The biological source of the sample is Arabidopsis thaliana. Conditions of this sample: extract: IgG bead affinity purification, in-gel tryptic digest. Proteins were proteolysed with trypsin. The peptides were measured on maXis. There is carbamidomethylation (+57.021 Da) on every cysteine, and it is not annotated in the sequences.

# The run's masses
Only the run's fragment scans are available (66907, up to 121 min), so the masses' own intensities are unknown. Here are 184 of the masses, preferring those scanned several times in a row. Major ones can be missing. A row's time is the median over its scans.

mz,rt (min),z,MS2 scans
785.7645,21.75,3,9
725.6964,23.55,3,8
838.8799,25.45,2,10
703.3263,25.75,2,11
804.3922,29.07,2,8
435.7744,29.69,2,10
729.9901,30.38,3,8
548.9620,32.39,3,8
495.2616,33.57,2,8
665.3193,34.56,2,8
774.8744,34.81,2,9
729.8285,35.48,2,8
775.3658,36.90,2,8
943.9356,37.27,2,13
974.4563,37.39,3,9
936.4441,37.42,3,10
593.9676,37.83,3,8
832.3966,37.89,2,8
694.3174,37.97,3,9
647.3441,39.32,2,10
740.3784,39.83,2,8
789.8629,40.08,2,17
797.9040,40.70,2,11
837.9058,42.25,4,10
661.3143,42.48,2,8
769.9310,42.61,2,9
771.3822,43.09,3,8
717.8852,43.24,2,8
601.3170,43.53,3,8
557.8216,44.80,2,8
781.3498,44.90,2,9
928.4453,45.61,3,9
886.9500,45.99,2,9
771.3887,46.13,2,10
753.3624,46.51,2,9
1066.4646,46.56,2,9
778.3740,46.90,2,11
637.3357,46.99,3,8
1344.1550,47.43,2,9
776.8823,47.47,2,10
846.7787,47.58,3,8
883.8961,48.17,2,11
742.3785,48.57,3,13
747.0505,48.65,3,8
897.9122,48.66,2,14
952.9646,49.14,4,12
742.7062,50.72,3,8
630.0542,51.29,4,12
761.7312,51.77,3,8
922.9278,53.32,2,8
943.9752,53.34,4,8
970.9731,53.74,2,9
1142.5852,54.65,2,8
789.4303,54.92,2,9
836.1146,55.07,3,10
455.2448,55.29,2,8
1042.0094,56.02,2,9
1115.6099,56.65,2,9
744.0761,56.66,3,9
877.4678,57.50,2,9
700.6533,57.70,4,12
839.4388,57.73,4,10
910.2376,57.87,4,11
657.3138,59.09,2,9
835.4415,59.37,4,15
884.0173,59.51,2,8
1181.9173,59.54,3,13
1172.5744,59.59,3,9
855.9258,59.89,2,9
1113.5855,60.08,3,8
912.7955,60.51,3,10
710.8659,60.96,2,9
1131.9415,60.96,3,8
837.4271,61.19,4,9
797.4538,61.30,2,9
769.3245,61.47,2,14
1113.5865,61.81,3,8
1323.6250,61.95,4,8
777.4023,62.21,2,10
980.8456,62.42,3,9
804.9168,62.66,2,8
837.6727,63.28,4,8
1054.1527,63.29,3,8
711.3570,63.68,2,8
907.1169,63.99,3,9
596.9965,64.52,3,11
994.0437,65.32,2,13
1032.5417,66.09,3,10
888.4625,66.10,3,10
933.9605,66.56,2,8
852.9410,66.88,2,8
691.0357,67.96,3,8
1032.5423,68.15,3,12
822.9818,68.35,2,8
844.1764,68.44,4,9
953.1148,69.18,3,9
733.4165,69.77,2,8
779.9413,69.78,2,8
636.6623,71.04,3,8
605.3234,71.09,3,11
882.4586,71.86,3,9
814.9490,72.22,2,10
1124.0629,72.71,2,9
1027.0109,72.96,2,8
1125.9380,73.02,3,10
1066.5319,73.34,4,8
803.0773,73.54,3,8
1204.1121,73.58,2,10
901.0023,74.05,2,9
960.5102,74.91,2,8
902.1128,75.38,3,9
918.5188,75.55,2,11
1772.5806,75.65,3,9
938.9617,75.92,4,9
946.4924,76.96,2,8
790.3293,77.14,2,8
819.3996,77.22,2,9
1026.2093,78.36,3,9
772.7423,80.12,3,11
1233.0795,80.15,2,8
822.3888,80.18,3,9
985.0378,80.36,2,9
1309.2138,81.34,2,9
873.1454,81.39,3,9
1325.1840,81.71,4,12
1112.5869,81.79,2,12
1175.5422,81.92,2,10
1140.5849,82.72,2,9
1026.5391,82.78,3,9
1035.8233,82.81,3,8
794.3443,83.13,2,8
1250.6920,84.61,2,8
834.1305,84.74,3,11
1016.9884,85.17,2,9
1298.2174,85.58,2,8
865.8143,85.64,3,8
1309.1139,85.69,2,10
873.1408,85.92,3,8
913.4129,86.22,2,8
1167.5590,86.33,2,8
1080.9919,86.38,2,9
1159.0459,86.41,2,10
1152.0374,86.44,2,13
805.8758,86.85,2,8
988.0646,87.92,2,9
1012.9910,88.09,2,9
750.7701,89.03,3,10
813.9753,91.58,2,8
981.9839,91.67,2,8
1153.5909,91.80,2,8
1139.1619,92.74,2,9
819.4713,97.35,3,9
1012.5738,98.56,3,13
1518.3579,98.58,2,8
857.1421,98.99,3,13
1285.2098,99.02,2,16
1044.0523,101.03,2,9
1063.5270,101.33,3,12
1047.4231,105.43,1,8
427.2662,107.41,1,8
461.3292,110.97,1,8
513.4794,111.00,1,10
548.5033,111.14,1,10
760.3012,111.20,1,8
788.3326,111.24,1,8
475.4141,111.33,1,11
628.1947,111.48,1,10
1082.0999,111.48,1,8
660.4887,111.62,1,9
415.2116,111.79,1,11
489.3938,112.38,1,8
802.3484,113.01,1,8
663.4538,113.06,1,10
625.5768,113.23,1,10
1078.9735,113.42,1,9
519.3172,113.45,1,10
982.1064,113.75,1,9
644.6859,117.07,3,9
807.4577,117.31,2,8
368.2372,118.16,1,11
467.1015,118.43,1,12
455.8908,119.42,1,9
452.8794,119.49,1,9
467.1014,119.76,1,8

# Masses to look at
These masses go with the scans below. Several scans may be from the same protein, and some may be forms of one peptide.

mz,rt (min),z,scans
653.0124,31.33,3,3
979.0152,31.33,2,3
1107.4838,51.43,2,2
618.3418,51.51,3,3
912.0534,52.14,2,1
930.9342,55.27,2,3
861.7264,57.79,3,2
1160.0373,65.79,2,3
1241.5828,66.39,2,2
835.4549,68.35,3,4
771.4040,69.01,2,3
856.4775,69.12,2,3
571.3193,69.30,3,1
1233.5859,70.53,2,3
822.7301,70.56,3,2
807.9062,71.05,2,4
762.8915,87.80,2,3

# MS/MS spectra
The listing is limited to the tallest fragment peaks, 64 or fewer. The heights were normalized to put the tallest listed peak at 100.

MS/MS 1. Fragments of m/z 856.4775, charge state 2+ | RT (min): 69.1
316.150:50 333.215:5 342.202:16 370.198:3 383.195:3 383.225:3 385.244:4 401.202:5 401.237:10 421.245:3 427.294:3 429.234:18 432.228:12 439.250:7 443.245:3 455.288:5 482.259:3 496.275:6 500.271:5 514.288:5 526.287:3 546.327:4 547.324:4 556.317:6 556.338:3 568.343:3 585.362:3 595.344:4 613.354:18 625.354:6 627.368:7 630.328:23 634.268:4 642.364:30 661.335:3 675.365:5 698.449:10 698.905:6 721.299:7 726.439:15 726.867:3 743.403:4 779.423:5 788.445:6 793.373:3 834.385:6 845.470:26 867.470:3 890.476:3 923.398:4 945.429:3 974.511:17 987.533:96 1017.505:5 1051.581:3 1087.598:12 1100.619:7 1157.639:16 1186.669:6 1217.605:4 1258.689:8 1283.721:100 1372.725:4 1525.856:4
Candidate sequences: {"SVELPVLEGLENVVSK": "confident, 99%"}
Labelled peaks: b3 316.150 | y3 333.215 | int(VEL) 342.202 | a4 401.237 | b4 429.234 | int(PVLEG) 496.275 | b5 526.287 | y5 546.327 | b6 625.354 | y12 2+ 642.364 | y6 675.365 | y13 2+ 698.905 | y7 788.445 | y8 845.470 | b8 867.470 | y9 974.511 | y10 1087.598 | y11 1186.669 | y12 1283.721 | y14 1525.856

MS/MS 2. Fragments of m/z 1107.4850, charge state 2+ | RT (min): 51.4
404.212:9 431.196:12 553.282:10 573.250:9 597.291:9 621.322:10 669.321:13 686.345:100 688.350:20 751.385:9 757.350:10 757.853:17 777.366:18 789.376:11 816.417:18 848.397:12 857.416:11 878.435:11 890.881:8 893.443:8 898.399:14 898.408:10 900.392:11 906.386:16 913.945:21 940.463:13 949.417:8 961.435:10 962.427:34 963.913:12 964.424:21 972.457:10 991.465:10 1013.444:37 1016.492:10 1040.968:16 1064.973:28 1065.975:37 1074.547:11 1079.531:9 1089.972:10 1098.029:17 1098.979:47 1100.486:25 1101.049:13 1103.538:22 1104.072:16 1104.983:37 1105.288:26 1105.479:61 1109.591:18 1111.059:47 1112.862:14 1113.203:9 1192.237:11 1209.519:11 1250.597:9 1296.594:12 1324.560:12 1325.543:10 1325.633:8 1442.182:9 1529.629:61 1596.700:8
Candidate sequences: no reliable match

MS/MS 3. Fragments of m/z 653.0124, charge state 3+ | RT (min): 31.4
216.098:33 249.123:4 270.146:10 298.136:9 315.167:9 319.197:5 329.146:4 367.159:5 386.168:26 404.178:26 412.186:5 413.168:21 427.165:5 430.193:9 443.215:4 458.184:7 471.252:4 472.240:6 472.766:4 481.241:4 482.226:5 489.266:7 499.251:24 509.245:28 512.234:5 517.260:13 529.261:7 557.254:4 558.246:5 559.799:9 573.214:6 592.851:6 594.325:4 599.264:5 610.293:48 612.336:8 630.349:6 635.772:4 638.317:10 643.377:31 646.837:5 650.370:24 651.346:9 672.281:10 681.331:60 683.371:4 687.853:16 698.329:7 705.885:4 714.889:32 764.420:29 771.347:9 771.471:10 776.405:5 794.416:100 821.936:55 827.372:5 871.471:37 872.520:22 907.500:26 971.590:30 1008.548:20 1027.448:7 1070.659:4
Candidate sequences: {"TNVDVEDNVVTKPQVTAK": "confident, 99%"}
Labelled peaks: b2 216.098 | b3 315.167 | y3 319.197 | int(NVD) 329.146 | b4-H2O 412.186 | b4-NH3 413.168 | b4 430.193 | int(VDVE) 443.215 | b5-NH3 512.234 | b5 529.261 | y11 2+ 592.851 | y6 643.377 | y12 2+ 650.370 | y13-H2O 2+ 705.885 | y13 2+ 714.889 | y14 2+ 764.420 | y7 771.471 | y15 2+ 821.936 | y16 2+ 871.471 | y8 872.520 | y9 971.590 | y10 1070.659

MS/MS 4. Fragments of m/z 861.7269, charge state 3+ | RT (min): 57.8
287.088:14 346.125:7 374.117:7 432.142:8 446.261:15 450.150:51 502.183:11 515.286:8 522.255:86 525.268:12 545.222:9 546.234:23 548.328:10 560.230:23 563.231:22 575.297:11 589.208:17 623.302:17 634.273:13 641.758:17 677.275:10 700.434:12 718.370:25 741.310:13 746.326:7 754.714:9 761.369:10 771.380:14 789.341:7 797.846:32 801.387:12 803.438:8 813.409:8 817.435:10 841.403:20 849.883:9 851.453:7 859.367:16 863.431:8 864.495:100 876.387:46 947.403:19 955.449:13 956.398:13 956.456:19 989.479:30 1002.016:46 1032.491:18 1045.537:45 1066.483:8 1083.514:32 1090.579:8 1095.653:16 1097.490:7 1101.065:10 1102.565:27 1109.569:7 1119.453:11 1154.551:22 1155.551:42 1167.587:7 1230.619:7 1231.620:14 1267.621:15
Candidate sequences: {"NLGHTGDM[Oxidation]NYYAQLIDDAEGLEK": "probable, 90%"}
Labelled peaks: y4 446.261 | b10 2+ 560.230 | y5 575.297 | b11 2+ 641.758 | b12 2+ 677.275 | b13 2+ 741.310 | y7 761.369 | b14-NH3 2+ 789.341 | b14 2+ 797.846 | y8-NH3 859.367 | y8 876.387 | b9 956.398 | y9 989.479 | y10 1102.565 | b10 1119.453 | y11 1230.619

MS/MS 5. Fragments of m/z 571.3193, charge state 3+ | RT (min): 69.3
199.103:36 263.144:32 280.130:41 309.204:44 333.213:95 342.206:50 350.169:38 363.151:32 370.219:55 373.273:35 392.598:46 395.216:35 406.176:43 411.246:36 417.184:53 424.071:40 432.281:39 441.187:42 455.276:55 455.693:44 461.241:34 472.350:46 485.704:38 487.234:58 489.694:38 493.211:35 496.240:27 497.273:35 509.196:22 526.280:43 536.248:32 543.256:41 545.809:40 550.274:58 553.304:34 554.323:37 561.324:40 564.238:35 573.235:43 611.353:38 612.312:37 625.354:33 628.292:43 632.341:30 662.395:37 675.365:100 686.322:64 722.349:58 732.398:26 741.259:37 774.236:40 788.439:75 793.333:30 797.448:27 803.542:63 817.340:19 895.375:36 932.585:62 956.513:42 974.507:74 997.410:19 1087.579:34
The same neutral mass as scan 1, at another charge and at about the same time. The peaks in common include that scan's b5, b6, y3, y6, y7, y9 and y10.
Candidate sequences: {"SVELPVLEGLENVVSK": "probable, 90%"}
Labelled peaks: y3 333.213 | y4 432.281 | b5 526.280 | b6 625.354 | y6 675.365 | y7 788.439 | y9-H2O 956.513 | y9 974.507 | y10 1087.579

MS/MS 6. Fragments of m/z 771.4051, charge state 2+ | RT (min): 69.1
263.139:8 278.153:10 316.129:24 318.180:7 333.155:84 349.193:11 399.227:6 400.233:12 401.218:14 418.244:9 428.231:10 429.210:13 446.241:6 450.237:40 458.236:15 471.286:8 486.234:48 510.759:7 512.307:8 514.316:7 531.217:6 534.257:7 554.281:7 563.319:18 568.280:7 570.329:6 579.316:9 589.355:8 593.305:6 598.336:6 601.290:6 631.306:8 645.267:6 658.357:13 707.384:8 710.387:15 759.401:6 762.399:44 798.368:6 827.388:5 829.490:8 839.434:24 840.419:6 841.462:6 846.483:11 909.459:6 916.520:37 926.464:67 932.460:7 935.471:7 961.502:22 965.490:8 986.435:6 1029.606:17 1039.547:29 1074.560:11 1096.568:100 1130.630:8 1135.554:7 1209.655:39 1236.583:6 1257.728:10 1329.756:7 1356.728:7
Candidate sequences: {"QGFLGLSEFITAMK": "confident, 99%"}
Labelled peaks: y2 278.153 | b3-NH3 316.129 | int(GFL) 318.180 | b3 333.155 | y3 349.193 | a4 418.244 | b4-H2O 428.231 | b4-NH3 429.210 | b4 446.241 | y4 450.237 | b5-NH3 486.234 | y5 563.319 | b6-H2O 598.336 | y13 2+ 707.384 | y6 710.387 | precursor-H2O 2+ 762.399 | y7 839.434 | y8 926.464 | y9 1039.547 | b10-H2O 1074.560 | y10 1096.568 | y11 1209.655 | y12 1356.728

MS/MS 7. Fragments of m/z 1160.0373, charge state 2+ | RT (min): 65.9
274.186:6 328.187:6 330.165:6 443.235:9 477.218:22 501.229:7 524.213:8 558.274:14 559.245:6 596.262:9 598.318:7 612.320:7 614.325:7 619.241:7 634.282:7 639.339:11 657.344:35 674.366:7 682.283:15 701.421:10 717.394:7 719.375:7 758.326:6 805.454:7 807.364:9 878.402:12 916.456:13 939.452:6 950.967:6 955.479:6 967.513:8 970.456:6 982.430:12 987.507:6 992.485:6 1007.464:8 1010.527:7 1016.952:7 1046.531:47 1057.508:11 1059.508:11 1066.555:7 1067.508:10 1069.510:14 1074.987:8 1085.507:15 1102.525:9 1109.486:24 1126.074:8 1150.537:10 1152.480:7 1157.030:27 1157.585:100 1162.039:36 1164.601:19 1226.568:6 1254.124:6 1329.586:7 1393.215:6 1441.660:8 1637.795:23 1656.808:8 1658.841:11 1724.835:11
Candidate sequences: {"FNDFASPVLTSSDFDAKPMVM": "probable, 90%"}
Labelled peaks: y4 477.218 | b4 524.213 | b6 682.283 | b8 878.402 | b18 2+ 970.456 | b20 2+ 1085.507 | y13 1441.660 | y15 1637.795 | y16 1724.835

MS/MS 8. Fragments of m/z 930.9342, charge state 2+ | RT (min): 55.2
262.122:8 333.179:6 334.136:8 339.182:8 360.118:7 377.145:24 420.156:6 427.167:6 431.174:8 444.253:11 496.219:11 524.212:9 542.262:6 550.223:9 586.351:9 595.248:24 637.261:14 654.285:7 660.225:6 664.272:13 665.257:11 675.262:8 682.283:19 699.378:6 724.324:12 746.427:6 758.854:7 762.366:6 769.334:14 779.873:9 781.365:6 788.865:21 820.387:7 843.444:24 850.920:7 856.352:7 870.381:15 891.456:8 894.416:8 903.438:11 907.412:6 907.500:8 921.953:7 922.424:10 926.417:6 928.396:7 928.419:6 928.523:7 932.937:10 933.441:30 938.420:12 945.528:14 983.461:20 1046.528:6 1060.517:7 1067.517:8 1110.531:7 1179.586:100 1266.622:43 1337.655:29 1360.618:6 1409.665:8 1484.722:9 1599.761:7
Against scan 7, the neutral mass is about 458.21 Da lighter. Recurring here: that scan's b4 and b6. Shifted by that mass: that scan's y13 to 983.461 (y9 here).
Candidate sequences: {"FNDFASPVLTSSDFDAK": "confident, 99%"}
Labelled peaks: b2 262.122 | y3 333.179 | int(DFA) 334.136 | b3-NH3 360.118 | b3 377.145 | a4 496.219 | b4 524.212 | b5 595.248 | a6 654.285 | b6-H2O 664.272 | b6-NH3 665.257 | b6 682.283 | y7 769.334 | y8 870.381 | precursor-NH3 2+ 922.424 | y9 983.461 | y13 1337.655 | y14 1484.722 | y15 1599.761

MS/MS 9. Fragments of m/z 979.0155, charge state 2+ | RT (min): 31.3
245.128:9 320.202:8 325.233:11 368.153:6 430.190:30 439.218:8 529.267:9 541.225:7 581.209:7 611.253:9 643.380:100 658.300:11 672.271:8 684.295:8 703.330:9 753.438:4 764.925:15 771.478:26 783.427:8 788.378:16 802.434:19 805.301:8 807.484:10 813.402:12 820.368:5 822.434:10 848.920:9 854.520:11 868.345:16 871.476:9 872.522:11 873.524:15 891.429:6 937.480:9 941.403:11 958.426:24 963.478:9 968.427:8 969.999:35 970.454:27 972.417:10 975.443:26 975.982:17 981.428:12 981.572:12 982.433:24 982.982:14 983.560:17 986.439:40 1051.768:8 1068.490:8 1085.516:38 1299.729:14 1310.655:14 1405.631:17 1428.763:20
Same neutral mass as scan 3, at another charge and at about the same time. The peaks in common include that scan's b4, b5, y6, y7, y8 and y16 2+.
Candidate sequences: {"TNVDVEDNVVTKPQVTAK": "probable, 90%"}
Labelled peaks: b4 430.190 | b5 529.267 | y6 643.380 | b6 658.300 | y7 771.478 | y8-H2O 854.520 | y16 2+ 871.476 | y8 872.522 | b9-H2O 968.427 | precursor-H2O 2+ 969.999 | b9 986.439 | b10-NH3 1068.490 | b10 1085.516 | y12 1299.729 | y13 1428.763

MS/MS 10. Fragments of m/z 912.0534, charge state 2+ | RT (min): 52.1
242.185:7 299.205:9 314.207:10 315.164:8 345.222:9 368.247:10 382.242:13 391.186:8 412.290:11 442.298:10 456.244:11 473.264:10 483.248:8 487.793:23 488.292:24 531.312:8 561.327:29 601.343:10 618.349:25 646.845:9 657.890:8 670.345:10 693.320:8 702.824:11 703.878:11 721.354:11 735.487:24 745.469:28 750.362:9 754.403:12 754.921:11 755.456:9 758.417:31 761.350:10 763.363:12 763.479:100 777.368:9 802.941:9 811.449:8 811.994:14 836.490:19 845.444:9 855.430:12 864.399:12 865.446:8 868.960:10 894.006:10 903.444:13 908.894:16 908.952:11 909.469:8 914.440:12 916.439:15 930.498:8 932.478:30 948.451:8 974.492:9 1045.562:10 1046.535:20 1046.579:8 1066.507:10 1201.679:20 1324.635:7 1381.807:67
Candidate sequences: {"SIIKPQVNVVTIVDGLK": "probable, 90%"}
Labelled peaks: y2-H2O 242.185 | y3-H2O 299.205 | b3 314.207 | b4 442.298 | y5 531.312 | y14 2+ 755.456 | y15 2+ 811.994 | y13 1381.807

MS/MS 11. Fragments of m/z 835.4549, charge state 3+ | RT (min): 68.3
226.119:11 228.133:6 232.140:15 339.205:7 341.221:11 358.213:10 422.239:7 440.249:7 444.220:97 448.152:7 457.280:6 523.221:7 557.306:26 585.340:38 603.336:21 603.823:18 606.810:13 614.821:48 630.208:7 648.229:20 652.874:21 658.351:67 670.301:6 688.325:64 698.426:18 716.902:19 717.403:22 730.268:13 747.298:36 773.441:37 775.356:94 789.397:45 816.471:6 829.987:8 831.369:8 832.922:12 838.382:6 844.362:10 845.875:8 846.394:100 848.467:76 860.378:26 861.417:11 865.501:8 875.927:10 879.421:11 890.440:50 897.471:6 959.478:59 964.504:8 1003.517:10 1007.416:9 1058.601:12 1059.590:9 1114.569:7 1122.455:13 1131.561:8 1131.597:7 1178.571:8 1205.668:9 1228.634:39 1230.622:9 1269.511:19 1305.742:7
Candidate sequences: {"VVIDHNAVPIFVQLLASPSDDVR": "probable, 90%"}
Labelled peaks: int(PIF) 358.213 | int(VPIF) 457.280 | int(PIFVQ) 585.340 | b11 2+ 603.336 | b12 2+ 652.874 | y6 688.325 | int(PIFVQL) 698.426 | b13 2+ 716.902 | b13 2+ 13C 717.403 | b14 2+ 773.441 | y7 775.356 | b15 2+ 829.987 | y8 846.394 | b8 848.467 | b16 2+ 865.501 | y9 959.478 | b10 1058.601 | b11 1205.668

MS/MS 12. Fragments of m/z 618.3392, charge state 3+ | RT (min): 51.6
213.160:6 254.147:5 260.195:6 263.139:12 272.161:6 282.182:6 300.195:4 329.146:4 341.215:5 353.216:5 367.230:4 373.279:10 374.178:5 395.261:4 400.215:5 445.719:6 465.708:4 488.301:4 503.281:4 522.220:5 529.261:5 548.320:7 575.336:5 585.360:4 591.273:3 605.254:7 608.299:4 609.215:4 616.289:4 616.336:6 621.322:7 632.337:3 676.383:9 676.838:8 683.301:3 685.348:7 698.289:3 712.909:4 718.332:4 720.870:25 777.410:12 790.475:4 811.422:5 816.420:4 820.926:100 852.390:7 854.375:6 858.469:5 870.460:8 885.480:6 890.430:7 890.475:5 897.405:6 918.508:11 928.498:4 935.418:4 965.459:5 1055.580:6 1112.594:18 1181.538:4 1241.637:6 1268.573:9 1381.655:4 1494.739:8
Candidate sequences: {"LVSLAQEGHEITSDLLK": "confident, 99%"}
Labelled peaks: b2 213.160 | y2 260.195 | int(SLA) 272.161 | b3-H2O 282.182 | b3 300.195 | int(AQE) 329.146 | y3 373.279 | b4-H2O 395.261 | int(SLAQ) 400.215 | y4 488.301 | y5 575.336 | y11 2+ 621.322 | y6 676.383 | y12-NH3 2+ 676.838 | y12 2+ 685.348 | y13 2+ 720.870 | y14 2+ 777.410 | y15 2+ 820.926 | y16 2+ 870.460 | y8 918.508 | y9 1055.580 | y10 1112.594 | y11 1241.637

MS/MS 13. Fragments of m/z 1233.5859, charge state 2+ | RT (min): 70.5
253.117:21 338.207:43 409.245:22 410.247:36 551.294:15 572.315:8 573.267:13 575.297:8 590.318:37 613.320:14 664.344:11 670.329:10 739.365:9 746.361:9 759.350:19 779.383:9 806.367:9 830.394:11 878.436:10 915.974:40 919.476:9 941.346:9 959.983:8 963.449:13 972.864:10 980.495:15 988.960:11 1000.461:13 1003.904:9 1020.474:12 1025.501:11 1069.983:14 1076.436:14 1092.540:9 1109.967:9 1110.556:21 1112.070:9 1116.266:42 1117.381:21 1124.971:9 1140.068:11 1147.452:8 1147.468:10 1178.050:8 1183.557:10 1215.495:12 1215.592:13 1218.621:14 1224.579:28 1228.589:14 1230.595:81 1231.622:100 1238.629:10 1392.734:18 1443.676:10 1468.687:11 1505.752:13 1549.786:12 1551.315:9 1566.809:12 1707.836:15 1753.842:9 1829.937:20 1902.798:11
Candidate sequences: {"DMVAGVWSDDPALQLESTTQFR": "probable, 90%"}
Labelled peaks: y4 551.294 | b6 573.267 | y6 739.365 | b7 759.350 | y18 2+ 1025.501 | b10 1076.436 | y9-NH3 1092.540 | y20 2+ 1110.556 | precursor-H2O 2+ 1224.579 | y13 1505.752 | y15 1707.836

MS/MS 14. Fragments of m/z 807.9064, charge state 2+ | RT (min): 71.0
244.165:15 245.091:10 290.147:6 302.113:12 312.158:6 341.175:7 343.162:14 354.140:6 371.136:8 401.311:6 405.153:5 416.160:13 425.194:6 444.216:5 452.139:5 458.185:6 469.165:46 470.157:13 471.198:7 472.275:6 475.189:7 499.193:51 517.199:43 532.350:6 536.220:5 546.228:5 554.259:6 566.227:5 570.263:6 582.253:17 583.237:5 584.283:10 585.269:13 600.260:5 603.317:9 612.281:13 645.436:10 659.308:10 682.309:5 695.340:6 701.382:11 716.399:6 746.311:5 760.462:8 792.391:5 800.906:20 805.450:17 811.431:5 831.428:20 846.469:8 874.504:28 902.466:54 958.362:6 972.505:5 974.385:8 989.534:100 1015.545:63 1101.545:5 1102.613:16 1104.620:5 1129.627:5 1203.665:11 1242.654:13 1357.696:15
Candidate sequences: {"EQNDLLADLMDIPK": "confident, 99%"}
Labelled peaks: y2 244.165 | int(NDL) 343.162 | b3-H2O 354.140 | b4-H2O 469.165 | b4-NH3 470.157 | y4 472.275 | b5-H2O 582.253 | b5-NH3 583.237 | b5 600.260 | y5 603.317 | b6-H2O 695.340 | y6 716.399 | y7 831.428 | y8 902.466 | y9 1015.545 | y12 1357.696

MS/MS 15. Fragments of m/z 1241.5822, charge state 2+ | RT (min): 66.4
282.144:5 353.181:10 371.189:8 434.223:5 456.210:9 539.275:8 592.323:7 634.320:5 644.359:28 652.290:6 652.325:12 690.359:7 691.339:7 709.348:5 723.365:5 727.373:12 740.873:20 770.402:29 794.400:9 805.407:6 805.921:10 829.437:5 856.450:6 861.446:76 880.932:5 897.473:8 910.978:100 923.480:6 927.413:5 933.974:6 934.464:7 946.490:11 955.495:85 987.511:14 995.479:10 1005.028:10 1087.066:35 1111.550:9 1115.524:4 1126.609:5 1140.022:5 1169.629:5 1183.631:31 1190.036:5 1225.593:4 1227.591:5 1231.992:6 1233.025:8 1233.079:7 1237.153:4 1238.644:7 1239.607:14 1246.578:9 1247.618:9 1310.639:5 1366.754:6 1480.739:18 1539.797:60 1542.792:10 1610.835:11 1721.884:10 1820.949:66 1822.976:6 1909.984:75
Candidate sequences: {"DM[Oxidation]VAGVWSDDPALQLESTTQFR": "possible, 60%", "DHGYDQDGDIHFLAVIHAM[Oxidation]RR": "unlikely, 15%"}
Labelled peaks for the first candidate: y5-H2O 634.320 | precursor-NH3 2+ 1233.079

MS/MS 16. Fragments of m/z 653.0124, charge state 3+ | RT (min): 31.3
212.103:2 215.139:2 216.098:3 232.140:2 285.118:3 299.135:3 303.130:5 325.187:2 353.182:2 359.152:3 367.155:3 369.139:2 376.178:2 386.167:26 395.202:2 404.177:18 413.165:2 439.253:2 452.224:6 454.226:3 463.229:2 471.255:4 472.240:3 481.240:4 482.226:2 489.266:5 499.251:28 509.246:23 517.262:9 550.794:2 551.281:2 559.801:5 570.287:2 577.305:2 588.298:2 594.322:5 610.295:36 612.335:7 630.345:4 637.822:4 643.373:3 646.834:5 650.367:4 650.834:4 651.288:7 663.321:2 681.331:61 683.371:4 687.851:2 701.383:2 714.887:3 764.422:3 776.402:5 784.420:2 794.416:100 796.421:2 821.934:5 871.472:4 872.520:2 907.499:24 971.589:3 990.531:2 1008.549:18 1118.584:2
The same precursor as scan 3 and at about the same time. Shared peaks include that scan's y6, y8, y9, y12 2+, y13 2+, y14 2+, y15 2+ and y16 2+.
Candidate sequences: {"TNVDVEDNVVTKPQVTAK": "probable, 90%"}
Labelled peaks: b2 216.098 | b4-NH3 413.165 | y6 643.373 | y12 2+ 650.367 | y13 2+ 714.887 | y14 2+ 764.422 | y15 2+ 821.934 | y16 2+ 871.472 | y8 872.520 | y9 971.589

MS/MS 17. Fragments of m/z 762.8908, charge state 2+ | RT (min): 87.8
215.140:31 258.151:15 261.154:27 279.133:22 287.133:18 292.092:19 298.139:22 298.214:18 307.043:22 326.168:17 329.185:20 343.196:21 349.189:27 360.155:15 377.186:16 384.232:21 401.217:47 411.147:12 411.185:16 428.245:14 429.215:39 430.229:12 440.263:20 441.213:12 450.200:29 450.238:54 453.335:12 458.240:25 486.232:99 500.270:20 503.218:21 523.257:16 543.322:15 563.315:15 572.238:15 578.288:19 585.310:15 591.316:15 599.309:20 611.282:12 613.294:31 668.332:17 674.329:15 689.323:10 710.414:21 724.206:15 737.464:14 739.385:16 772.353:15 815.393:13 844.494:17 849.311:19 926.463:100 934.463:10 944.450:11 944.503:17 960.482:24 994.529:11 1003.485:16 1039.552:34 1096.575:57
Against scan 6, the neutral mass is about 17.03 Da lighter. Shared peaks include that scan's y3, y4, y5, y8, y9 and y10. Moved by the same mass: that scan's b4 to 429.215.
Candidate sequences: {"[Gln->pyro-Glu]-QGFLGLSEFITAMK": "confident, 99%"}
Labelled peaks: y3 349.189 | a4 401.217 | b4 429.215 | y4 450.238 | a5 458.240 | b5 486.232 | y5 563.315 | b6 599.309 | b7-H2O 668.332 | b8 815.393 | y8 926.463 | b9-H2O 944.450 | y9 1039.552 | y10 1096.575

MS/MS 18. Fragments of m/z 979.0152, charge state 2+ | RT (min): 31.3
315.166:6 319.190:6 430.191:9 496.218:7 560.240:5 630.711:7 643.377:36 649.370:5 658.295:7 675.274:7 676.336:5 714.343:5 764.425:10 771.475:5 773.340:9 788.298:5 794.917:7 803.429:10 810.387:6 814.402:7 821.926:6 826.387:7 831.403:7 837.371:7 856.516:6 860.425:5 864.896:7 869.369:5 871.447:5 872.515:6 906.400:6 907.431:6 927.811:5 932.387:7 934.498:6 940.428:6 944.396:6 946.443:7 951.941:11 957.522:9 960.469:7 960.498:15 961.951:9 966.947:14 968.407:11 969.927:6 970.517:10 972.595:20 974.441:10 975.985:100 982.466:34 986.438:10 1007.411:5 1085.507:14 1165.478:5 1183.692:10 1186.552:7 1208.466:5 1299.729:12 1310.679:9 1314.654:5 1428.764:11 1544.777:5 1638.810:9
Same neutral mass as scan 3, at another charge and at about the same time. The peaks in common include scan 3's b3, b4, y6, y7, y8, y14 2+ and y15 2+.
Candidate sequences: {"TNVDVEDNVVTKPQVTAK": "confident, 99%"}
Labelled peaks: b3 315.166 | b4 430.191 | y6 643.377 | b6 658.295 | y14 2+ 764.425 | y7 771.475 | b7 773.340 | y15 2+ 821.926 | b8-H2O 869.369 | y8 872.515 | precursor-NH3 2+ 970.517 | b9 986.438 | b10 1085.507 | b11 1186.552 | y12 1299.729 | b12 1314.654 | y13 1428.764 | b15 1638.810

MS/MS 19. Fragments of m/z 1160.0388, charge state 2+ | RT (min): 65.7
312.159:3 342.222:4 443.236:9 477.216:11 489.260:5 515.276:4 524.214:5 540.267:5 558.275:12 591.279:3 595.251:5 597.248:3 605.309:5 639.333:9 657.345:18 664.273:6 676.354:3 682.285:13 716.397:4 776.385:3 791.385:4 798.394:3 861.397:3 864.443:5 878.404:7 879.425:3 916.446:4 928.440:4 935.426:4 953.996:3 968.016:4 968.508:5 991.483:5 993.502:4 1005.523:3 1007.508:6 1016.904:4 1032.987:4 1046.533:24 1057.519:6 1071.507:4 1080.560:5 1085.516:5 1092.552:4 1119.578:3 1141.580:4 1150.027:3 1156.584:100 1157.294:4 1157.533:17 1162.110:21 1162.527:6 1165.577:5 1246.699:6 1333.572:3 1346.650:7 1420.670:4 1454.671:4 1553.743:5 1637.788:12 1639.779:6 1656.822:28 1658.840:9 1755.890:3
Same precursor as scan 7 and at about the same time. Shared peaks include that scan's b4, b6, b8, b20 2+, y4 and y15.
Candidate sequences: {"FNDFASPVLTSSDFDAKPMVM": "confident, 99%"}
Labelled peaks: y4 477.216 | b4 524.214 | b5 595.251 | y5 605.309 | b6-H2O 664.273 | y6 676.354 | b6 682.285 | y7 791.385 | b8 878.404 | b9 991.483 | b20 2+ 1085.516 | b10 1092.552 | b11-NH3 1162.527 | y15 1637.788

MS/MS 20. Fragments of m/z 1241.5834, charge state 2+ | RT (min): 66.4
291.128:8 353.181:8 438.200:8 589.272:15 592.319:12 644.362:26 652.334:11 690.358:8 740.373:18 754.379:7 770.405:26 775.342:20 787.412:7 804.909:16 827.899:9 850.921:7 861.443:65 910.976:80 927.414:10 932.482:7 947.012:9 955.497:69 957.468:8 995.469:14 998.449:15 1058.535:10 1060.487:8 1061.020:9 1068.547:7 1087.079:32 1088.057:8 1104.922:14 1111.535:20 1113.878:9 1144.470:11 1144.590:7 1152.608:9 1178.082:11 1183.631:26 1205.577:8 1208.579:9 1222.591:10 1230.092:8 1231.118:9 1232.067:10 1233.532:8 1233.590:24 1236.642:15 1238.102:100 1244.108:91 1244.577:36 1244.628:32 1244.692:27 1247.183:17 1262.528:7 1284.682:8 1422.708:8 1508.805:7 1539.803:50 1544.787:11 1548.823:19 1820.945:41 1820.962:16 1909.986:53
Candidate sequences: {"DM[Oxidation]VAGVWSDDPALQLESTTQFR": "possible, 60%", "MSHGITLINTQCPSTHNERER at M+1": "unlikely, 10%"}
Labelled peaks for the first candidate: b6 589.272 | y5 652.334 | b7 775.342 | y19 2+ 1061.020

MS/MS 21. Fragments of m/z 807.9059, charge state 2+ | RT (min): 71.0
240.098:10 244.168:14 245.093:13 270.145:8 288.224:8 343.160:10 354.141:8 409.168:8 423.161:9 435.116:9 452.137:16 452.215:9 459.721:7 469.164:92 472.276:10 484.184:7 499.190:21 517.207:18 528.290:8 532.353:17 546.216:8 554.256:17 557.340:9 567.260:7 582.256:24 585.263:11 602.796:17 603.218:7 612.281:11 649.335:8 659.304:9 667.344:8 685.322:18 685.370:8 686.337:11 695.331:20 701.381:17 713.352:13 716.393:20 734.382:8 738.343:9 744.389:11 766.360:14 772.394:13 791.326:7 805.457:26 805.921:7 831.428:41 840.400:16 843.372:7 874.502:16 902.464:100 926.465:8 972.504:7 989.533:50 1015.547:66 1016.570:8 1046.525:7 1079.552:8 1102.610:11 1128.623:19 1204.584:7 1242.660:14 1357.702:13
Same precursor as scan 14 and at about the same time. Recurring here: scan 14's y2, y4, y7, y8, y9 and y12.
Candidate sequences: {"EQNDLLADLMDIPK": "confident, 99%"}
Labelled peaks: b2-H2O 240.098 | y2 244.168 | int(NDL) 343.160 | b3-H2O 354.141 | b4-H2O 469.164 | y4 472.276 | b5-H2O 582.256 | b6-H2O 695.331 | b6 713.352 | y13-H2O 2+ 734.382 | y7 831.428 | y8 902.464 | y9 1015.547 | y10 1128.623 | y12 1357.702

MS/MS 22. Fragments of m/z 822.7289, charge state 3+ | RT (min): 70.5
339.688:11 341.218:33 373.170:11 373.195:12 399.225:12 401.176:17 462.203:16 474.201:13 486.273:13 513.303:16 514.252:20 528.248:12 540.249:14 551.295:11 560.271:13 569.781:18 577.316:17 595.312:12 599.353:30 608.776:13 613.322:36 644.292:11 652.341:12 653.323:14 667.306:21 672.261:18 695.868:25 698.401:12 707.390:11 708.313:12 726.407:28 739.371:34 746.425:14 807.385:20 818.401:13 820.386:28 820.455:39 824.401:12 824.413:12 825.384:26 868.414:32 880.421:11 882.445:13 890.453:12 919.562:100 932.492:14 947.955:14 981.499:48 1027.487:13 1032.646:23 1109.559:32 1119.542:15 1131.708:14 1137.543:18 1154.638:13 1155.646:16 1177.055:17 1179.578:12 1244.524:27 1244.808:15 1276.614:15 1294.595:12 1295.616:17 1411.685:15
Candidate sequences: {"DMVAGVWSDDPALQLESTTQFR": "probable, 90%"}
Labelled peaks: b5 474.201 | y4 551.295 | y5 652.341 | y12 2+ 695.868 | y6 739.371 | y7 868.414 | y8 981.499 | y9 1109.559 | b12 1244.524

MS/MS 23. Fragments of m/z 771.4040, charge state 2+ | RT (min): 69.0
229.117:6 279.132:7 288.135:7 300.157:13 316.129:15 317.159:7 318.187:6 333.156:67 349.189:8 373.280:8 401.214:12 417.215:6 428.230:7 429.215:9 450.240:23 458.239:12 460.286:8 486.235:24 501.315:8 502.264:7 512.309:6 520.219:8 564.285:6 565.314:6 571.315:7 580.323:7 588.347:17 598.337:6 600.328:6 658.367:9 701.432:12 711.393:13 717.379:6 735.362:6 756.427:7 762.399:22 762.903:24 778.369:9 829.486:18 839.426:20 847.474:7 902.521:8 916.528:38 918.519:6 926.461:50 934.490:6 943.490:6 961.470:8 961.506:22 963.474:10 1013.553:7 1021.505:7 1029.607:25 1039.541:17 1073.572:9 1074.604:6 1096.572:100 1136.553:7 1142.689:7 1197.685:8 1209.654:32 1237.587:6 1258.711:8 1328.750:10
The same precursor as scan 6 and at about the same time. Recurring here: that scan's b3, y3, y4, y7, y8, y9, y10 and y11.
Candidate sequences: {"QGFLGLSEFITAMK": "confident, 99%"}
Labelled peaks: b3-NH3 316.129 | b3 333.156 | y3 349.189 | int(ITAM) 417.215 | b4-H2O 428.230 | b4-NH3 429.215 | y4 450.240 | b5-NH3 486.235 | b6-H2O 598.337 | precursor-H2O 2+ 762.399 | precursor-NH3 2+ 762.903 | y7 839.426 | y8 926.461 | b9-H2O 961.470 | y9 1039.541 | y10 1096.572 | y11 1209.654

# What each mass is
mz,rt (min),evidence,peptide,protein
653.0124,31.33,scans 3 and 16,TNVDVEDNVVTKPQVTAK,EHD2
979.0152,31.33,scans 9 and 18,TNVDVEDNVVTKPQVTAK,EHD2
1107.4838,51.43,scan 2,unknown,-
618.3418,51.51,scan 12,LVSLAQEGHEITSDLLK,EHD2
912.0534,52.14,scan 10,SIIKPQVNVVTIVDGLK,EHD2
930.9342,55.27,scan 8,FNDFASPVLTSSDFDAK,EHD2
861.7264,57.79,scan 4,NLGHTGDM[Oxidation]NYYAQLIDDAEGLEK,IMPA1
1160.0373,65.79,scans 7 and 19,FNDFASPVLTSSDFDAKPMVM,EHD2
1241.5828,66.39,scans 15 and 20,DM[Oxidation]VAGVWSDDPALQLESTTQFR (uncertain),"IMPA1, if the peptide is right"
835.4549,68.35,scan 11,VVIDHNAVPIFVQLLASPSDDVR,IMPA1
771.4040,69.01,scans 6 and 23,QGFLGLSEFITAMK,EHD2
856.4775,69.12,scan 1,SVELPVLEGLENVVSK,EHD2
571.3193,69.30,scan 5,SVELPVLEGLENVVSK,EHD2
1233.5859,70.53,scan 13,DMVAGVWSDDPALQLESTTQFR,IMPA1
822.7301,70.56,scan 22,DMVAGVWSDDPALQLESTTQFR,IMPA1
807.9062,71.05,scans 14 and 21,EQNDLLADLMDIPK,a variant or close relative of EHD2
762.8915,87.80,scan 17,[Gln->pyro-Glu]-QGFLGLSEFITAMK,EHD2

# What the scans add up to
- Scans 1, 3, 5, 6, 7, 8, 9, 10, 12, 14, 16, 17, 18, 19, 21 and 23: 8 peptides of EH domain-containing protein 2 (EHD2, B3LF48) or of its close relatives.
- Scans 4, 11, 13 and 22: 3 peptides of Importin subunit alpha-1 (IMPA1, Q96321). These scans cover residues 76-97, 153-175 and 448-470 of its 532 residues. Scans 15 and 20 may belong here too.